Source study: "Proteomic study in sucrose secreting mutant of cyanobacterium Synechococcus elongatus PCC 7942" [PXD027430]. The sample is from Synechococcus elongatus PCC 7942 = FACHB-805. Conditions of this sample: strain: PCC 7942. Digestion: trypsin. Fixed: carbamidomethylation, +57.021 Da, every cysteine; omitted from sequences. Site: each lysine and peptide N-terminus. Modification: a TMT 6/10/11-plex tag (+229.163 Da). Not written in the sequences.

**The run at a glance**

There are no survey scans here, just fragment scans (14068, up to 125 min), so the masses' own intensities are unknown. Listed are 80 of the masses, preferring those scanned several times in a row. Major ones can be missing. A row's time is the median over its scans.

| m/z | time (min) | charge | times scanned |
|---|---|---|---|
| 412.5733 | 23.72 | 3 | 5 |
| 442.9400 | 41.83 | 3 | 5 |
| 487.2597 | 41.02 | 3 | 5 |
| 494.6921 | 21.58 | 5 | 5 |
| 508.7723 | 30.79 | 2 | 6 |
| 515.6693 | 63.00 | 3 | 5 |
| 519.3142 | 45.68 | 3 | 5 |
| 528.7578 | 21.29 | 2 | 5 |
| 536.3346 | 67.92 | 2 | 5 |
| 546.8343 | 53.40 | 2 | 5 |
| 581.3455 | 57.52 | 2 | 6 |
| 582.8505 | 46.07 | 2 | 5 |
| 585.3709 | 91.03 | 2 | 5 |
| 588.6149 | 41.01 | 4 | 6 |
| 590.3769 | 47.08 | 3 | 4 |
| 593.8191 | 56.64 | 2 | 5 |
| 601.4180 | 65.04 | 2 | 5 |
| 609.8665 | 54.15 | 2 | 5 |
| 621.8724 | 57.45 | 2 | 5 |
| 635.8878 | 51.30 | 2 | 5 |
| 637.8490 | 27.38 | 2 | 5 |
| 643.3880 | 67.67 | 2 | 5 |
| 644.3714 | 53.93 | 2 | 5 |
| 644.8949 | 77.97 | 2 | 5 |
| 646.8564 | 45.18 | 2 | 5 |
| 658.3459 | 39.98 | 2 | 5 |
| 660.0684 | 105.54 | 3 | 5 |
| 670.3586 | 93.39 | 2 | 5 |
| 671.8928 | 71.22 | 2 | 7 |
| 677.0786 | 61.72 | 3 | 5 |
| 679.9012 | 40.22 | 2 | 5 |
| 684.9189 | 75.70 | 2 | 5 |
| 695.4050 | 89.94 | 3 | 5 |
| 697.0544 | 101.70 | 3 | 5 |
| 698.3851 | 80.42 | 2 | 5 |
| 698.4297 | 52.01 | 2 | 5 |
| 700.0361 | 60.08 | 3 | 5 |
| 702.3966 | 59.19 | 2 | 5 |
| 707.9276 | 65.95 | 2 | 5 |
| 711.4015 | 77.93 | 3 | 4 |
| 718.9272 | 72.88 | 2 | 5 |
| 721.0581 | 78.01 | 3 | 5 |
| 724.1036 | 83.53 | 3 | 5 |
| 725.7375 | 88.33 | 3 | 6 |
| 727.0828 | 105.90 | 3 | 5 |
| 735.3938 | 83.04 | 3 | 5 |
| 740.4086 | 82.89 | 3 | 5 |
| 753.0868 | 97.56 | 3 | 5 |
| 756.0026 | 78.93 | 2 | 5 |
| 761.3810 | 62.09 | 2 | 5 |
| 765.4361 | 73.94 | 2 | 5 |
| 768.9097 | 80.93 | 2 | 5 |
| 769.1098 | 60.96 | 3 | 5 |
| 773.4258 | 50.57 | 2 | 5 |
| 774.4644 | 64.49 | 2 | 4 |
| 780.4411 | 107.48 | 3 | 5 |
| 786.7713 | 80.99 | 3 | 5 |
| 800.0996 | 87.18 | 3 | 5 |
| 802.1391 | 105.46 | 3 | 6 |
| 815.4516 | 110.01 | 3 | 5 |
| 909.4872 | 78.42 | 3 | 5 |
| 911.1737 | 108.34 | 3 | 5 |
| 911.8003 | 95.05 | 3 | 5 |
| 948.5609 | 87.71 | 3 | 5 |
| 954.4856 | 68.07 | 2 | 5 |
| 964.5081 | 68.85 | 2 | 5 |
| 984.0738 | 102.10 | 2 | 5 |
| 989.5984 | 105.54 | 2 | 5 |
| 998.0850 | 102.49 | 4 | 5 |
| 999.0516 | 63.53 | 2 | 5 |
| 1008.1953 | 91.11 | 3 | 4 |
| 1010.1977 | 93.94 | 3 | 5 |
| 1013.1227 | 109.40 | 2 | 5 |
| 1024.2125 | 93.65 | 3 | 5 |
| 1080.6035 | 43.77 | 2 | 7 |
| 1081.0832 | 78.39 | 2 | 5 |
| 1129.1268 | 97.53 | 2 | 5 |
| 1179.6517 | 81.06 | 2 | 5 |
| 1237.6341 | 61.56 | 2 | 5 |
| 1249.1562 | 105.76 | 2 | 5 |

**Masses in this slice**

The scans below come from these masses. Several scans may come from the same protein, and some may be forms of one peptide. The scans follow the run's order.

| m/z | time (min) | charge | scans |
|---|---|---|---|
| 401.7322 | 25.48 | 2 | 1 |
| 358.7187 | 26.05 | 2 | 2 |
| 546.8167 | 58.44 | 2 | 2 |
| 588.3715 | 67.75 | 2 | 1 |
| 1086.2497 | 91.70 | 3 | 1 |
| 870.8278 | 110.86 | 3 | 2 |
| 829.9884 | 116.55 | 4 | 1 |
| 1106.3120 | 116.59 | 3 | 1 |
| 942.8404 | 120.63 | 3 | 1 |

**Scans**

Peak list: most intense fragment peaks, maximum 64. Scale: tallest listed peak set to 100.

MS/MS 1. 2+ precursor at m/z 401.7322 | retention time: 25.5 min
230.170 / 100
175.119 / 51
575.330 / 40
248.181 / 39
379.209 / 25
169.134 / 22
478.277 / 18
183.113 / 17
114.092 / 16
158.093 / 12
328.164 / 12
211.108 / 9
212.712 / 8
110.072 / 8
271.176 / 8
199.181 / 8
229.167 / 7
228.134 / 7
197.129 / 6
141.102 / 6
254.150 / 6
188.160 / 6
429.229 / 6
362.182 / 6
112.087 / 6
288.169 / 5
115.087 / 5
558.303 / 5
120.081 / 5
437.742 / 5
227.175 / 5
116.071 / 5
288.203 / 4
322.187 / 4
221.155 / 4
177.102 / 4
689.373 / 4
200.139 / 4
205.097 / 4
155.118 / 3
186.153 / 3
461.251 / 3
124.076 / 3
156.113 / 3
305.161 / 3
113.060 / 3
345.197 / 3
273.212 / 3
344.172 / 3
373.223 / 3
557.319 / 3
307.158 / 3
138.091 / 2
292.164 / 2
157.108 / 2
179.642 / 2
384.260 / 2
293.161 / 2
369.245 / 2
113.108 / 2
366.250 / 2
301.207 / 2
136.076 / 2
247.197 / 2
Annotated peaks: no ion series assigned
Ranking: no peptide assigned

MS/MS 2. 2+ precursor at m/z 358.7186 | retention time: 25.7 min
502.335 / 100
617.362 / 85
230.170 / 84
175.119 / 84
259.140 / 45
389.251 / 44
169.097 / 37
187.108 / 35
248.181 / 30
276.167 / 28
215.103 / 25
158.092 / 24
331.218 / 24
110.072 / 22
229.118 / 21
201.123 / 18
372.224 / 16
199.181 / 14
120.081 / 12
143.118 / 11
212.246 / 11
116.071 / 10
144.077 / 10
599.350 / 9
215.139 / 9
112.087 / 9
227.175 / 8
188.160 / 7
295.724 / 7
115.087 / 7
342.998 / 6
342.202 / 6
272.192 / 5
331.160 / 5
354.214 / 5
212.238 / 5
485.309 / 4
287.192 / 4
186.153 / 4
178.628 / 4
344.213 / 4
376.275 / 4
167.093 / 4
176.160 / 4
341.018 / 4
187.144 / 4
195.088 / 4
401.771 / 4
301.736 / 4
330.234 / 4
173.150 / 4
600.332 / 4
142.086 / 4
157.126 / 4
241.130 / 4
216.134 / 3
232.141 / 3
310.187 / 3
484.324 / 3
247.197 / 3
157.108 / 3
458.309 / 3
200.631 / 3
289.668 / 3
Annotated peaks: no ion series assigned
Ranking: unknown

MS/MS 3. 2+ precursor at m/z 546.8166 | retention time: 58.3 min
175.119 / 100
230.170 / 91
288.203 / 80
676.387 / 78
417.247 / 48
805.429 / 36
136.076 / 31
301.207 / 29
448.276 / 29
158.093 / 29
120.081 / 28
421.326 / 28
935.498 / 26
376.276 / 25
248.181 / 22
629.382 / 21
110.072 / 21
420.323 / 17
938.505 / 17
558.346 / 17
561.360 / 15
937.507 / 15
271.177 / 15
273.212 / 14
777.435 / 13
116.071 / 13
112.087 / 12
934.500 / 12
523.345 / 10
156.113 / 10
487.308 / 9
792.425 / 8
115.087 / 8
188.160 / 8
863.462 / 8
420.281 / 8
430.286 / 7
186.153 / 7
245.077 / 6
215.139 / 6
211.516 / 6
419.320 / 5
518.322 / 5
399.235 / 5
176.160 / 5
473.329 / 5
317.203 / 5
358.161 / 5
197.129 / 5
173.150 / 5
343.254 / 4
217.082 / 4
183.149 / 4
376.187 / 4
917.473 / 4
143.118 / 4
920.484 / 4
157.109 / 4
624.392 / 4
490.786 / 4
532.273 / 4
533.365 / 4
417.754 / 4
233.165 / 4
Annotated peaks:
175.119 → y1+ +R
288.203 → y2+ +L
417.247 → y3+ +E
532.273 → y4+ +D
792.425 → y6+ +FL
301.207 → b1+ +A
448.276 → b2+ +F
561.360 → b3+ +L
676.387 → b4+ +D
805.429 → b5+ +E
157.109 → y1-H2O+
158.093 → y1-NH3+
271.177 → y2-NH3+
399.235 → y3-H2O+
273.212 → a1+
420.281 → a2+
533.365 → a3+
777.435 → a5+
217.082 → int. DE-CO
245.077 → int. DE
358.161 → int. LDE
376.187 → int. FLD
112.087 → imm. R-NH3
120.081 → imm. F
230.170 → intact tag
Ranking:
1) AFLDELR (prob. 99%)

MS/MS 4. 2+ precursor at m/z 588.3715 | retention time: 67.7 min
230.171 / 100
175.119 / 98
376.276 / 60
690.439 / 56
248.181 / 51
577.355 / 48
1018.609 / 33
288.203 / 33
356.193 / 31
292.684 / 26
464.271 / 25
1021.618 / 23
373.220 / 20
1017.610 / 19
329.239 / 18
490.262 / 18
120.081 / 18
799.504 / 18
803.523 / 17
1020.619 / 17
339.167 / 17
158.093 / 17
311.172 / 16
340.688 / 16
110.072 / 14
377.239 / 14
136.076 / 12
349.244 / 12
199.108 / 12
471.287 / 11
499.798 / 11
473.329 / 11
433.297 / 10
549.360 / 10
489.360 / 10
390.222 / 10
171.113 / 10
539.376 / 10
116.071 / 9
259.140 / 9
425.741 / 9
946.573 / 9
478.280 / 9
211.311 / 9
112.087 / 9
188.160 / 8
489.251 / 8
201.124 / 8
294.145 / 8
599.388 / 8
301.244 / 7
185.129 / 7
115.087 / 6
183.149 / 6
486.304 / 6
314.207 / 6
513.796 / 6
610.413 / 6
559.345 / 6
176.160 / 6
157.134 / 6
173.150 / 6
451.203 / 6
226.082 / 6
Annotated peaks:
175.119 → y1+ +R
373.220 → y3+ +PT
486.304 → y4+ +I
599.388 → y5+ +I
799.504 → y7+ +SI
377.239 → b1+ +F
464.271 → b2+ +S
577.355 → b3+ +I
690.439 → b4+ +I
803.523 → b5+ +I
158.093 → y1-NH3+
259.140 → y2-NH3+
356.193 → y3-NH3+
559.345 → b3-H2O+
349.244 → a1+
549.360 → a3+
314.207 → int. SII
112.087 → imm. R-NH3
120.081 → imm. F
230.171 → intact tag
Ranking:
1) FSIIIPTR (prob. 99%)

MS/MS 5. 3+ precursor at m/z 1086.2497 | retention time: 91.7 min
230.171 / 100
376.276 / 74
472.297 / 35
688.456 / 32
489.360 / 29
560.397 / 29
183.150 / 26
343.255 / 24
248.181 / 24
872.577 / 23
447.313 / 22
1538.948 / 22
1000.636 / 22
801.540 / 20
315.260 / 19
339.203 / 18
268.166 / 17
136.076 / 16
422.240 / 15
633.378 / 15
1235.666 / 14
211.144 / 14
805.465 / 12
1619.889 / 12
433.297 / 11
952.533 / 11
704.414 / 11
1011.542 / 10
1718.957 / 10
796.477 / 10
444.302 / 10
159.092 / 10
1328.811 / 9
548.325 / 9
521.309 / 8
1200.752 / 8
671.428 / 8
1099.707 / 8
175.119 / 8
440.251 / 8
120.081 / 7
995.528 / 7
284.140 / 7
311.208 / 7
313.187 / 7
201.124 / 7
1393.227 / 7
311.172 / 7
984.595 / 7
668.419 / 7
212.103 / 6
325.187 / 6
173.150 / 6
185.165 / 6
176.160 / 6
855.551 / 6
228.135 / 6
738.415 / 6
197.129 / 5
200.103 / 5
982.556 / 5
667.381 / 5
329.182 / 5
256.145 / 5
Annotated peaks:
376.276 → y1+ +K
447.313 → y2+ +A
633.378 → y4+ +GE
704.414 → y5+ +A
805.465 → y6+ +T
952.533 → y7+ +F
1235.666 → y9+ +PW
995.528 → y15++
1393.227 → y22++
343.255 → b1+ +I
472.297 → b2+ +E
668.419 → b4+ +PV
796.477 → b5+ +Q
982.556 → b6+ +W
1011.542 → b15++
315.260 → a1+
444.302 → a2+
325.187 → int. PVQ
120.081 → imm. F
159.092 → imm. W
230.171 → intact tag
Ranking:
1) IEPVQWLGDRWQVANPWFTAGEAK (prob. 99%)

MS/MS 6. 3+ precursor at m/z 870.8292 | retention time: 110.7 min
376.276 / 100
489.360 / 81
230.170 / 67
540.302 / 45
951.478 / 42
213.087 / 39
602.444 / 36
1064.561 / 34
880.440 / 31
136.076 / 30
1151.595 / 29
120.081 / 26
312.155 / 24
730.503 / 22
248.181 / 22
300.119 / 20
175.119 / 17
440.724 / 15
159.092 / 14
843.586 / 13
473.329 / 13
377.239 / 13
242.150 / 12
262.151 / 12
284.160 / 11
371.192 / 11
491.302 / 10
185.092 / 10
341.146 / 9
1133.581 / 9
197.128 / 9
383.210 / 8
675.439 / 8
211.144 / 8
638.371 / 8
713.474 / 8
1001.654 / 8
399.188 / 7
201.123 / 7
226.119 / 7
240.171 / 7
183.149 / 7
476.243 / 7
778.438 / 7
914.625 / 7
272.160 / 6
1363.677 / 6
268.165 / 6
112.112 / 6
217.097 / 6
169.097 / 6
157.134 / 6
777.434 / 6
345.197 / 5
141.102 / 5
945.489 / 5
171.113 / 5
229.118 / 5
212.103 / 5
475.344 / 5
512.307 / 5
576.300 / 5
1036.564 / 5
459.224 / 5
Annotated peaks:
376.276 → y1+ +K
489.360 → y2+ +L
602.444 → y3+ +I
730.503 → y4+ +Q
843.586 → y5+ +L
914.625 → y6+ +A
1001.654 → y7+ +S
377.239 → b1+ +F
540.302 → b2+ +Y
880.440 → b5+ +PQD
951.478 → b6+ +A
1064.561 → b7+ +I
1151.595 → b8+ +S
1363.677 → b10+ +PD
713.474 → y4-NH3+
1133.581 → b8-H2O+
512.307 → a2+
1036.564 → a7+
185.092 → int. SP
201.123 → int. IS
213.087 → int. PD
226.119 → int. PQ
242.150 → int. LQ
272.160 → int. AIS
300.119 → int. SPD
312.155 → int. PDV
341.146 → int. PQD
399.188 → int. SPDV
459.224 → int. PDVF
120.081 → imm. F
136.076 → imm. Y
230.170 → intact tag
Ranking:
1) FYPQDAISPDVFSALQILK (prob. 90%)

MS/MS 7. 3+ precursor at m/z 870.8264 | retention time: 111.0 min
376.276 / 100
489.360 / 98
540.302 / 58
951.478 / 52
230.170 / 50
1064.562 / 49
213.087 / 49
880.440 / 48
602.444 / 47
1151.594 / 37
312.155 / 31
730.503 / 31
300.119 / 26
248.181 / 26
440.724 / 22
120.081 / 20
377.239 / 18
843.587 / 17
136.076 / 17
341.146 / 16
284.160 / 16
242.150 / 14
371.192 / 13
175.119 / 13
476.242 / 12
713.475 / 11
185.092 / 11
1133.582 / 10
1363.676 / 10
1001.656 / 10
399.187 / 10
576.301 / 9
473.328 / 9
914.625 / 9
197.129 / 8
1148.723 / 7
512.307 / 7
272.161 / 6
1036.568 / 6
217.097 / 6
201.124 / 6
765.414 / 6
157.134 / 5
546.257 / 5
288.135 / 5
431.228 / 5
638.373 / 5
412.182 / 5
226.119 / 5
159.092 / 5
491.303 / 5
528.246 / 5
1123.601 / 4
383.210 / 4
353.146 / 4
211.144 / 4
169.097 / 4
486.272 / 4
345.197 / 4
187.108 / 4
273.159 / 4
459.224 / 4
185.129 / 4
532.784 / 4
The same precursor as scan 6 and at about the same time. Shared peaks include that scan's b10+, y1+, y2+, y3+, y4+, y5+, y6+ and y7+.
Annotated peaks:
376.276 → y1+ +K
489.360 → y2+ +L
602.444 → y3+ +I
730.503 → y4+ +Q
843.587 → y5+ +L
914.625 → y6+ +A
1001.656 → y7+ +S
1148.723 → y8+ +F
377.239 → b1+ +F
540.302 → b2+ +Y
765.414 → b4+ +PQ
880.440 → b5+ +D
951.478 → b6+ +A
1064.562 → b7+ +I
1151.594 → b8+ +S
1363.676 → b10+ +PD
713.475 → y4-NH3+
1133.582 → b8-H2O+
512.307 → a2+
1036.568 → a7+
1123.601 → a8+
157.134 → int. AI-CO
185.092 → int. SP
185.129 → int. AI
201.124 → int. IS
213.087 → int. PD
226.119 → int. PQ
242.150 → int. LQ
272.161 → int. AIS
300.119 → int. SPD
312.155 → int. PDV
341.146 → int. PQD
399.187 → int. SPDV
412.182 → int. PQDA
459.224 → int. PDVF
546.257 → int. PDVFS
120.081 → imm. F
136.076 → imm. Y
230.170 → intact tag
Ranking:
1) FYPQDAISPDVFSALQILK (prob. 99%)

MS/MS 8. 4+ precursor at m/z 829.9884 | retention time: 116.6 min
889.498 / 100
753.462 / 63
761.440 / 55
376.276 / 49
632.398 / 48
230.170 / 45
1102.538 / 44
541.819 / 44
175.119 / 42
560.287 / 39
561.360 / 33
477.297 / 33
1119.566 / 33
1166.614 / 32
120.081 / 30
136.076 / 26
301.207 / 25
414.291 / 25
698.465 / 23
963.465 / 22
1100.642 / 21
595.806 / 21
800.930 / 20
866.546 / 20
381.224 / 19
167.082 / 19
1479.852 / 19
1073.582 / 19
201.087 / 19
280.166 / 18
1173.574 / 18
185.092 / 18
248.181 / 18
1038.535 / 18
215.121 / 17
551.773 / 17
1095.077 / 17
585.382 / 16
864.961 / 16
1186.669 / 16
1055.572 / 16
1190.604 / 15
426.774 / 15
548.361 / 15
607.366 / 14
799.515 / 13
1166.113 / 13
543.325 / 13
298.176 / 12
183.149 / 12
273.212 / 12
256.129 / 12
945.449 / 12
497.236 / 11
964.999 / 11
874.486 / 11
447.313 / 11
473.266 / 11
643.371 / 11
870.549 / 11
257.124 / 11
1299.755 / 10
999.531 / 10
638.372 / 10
Annotated peaks:
175.119 → y1+ +R
543.325 → y5+
753.462 → y7+ +PL
866.546 → y8+ +L
1479.852 → y14+
585.382 → b3+ +ELL
698.465 → b4+ +L
799.515 → b5+ +T
870.549 → b6+ +A
1100.642 → b8+ +TE
230.170 → intact tag
Ranking:
1) ELLLTATELAALQQIPTSQTVLPLASLPR (prob. 90%)

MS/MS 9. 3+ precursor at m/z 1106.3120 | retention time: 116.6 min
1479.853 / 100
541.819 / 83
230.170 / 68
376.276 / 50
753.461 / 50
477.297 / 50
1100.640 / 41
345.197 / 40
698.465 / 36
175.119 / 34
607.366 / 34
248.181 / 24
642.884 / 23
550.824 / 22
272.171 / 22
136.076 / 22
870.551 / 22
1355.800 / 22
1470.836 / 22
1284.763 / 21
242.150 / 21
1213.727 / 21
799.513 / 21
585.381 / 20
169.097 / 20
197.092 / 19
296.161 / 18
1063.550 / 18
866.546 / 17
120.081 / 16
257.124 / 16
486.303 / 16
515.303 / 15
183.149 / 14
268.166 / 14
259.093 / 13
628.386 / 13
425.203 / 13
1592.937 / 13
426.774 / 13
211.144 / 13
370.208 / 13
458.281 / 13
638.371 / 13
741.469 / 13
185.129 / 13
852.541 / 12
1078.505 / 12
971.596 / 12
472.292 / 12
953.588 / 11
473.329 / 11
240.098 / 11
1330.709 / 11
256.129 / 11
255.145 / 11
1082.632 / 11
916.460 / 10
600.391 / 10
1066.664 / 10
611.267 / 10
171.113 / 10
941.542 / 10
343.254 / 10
The same neutral mass as scan 8, at another charge and at about the same time. Shared peaks include scan 8's b4+, b5+, b6+, b8+, y1+, y7+, y8+ and y14+.
Annotated peaks:
175.119 → y1+ +R
272.171 → y2+ +P
753.461 → y7+
866.546 → y8+ +L
1066.664 → y10+ +TV
1479.853 → y14+
1592.937 → y15+ +I
472.292 → b2+ +EL
585.381 → b3+ +L
698.465 → b4+ +L
799.513 → b5+ +T
870.551 → b6+ +A
971.596 → b7+ +T
1100.640 → b8+ +E
1213.727 → b9+ +L
1284.763 → b10+ +A
1355.800 → b11+ +A
255.145 → y2-NH3+
852.541 → b6-H2O+
953.588 → b7-H2O+
1082.632 → b8-H2O+
370.208 → int. LQQ
230.170 → intact tag
Ranking:
1) ELLLTATELAALQQIPTSQTVLPLASLPR (prob. 95%)

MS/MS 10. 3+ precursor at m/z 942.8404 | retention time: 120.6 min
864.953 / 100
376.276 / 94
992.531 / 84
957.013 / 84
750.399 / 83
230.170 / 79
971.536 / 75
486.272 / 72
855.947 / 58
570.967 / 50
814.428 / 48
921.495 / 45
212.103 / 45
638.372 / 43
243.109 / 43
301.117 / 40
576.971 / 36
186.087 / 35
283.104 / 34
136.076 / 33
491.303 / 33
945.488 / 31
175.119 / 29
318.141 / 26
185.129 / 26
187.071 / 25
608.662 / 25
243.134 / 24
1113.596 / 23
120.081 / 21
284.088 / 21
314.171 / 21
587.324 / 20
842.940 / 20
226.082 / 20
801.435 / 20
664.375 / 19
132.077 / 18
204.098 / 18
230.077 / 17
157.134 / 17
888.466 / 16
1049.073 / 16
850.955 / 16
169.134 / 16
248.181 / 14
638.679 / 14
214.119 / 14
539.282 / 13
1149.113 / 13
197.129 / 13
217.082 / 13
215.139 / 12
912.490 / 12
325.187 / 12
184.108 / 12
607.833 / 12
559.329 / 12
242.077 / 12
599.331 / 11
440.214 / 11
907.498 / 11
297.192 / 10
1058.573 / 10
Annotated peaks:
204.098 → y2+ +QG
318.141 → y3+ +N
587.324 → b3+ +EID
971.536 → b6+ +RLN(+0.98)
486.272 → b6++
607.833 → b9++ +GVS
664.375 → b10++ +I
750.399 → b12++ +GD
814.428 → b13++ +Q
864.953 → b14++ +T
921.495 → b15++ +I
957.013 → b16++ +A
992.531 → b17++ +A
1049.073 → b18++ +L
1113.596 → b19++ +E
1149.113 → b20++ +A
186.087 → y2-H2O+
187.071 → y2-NH3+
301.117 → y3-NH3+
855.947 → b14-H2O++
912.490 → b15-H2O++
559.329 → a3+
157.134 → int. IA-CO
185.129 → int. IA
197.129 → int. TI-H2O
214.119 → int. VN
215.139 → int. TI
243.109 → int. NQ
243.134 → int. LE
314.171 → int. ALE
230.170 → intact tag
Ranking:
1) EIDRLN(+0.98)GVSIGDQTIAALEALVNQG (prob. 98%)

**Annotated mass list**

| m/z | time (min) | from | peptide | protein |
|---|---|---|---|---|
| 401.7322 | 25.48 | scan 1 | unassigned | - |
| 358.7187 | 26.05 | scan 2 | unassigned | - |
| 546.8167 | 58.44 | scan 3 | AFLDELR | gshB |
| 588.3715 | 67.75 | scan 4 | FSIIIPTR | Glycosyltransferase 2-like domain-containing protein (Q31S84) |
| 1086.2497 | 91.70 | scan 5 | IEPVQWLGDRWQVANPWFTAGEAK | gshB |
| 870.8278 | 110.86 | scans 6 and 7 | FYPQDAISPDVFSALQILK | Glycosyltransferase 2-like domain-containing protein (Q31S84) |
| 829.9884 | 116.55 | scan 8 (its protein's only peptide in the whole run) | ELLLTATELAALQQIPTSQTVLPLASLPR | recO (rests on one peptide) |
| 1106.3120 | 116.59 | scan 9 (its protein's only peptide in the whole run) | ELLLTATELAALQQIPTSQTVLPLASLPR | recO (rests on one peptide) |
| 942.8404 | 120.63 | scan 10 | EIDRLN(+0.98)GVSIGDQTIAALEALVNQG | gshB |

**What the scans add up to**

- Scans 3, 5 and 10: 3 peptides of Glutathione synthetase (gshB, O32463). These scans cover residues 58-81, 157-163 and 299-323 of its 323 residues.
- Scans 4, 6 and 7: 2 peptides of Glycosyltransferase 2-like domain-containing protein (Synpcc7942_0053, Q31S84). These scans cover residues 4-11 and 189-207 of its 382 residues.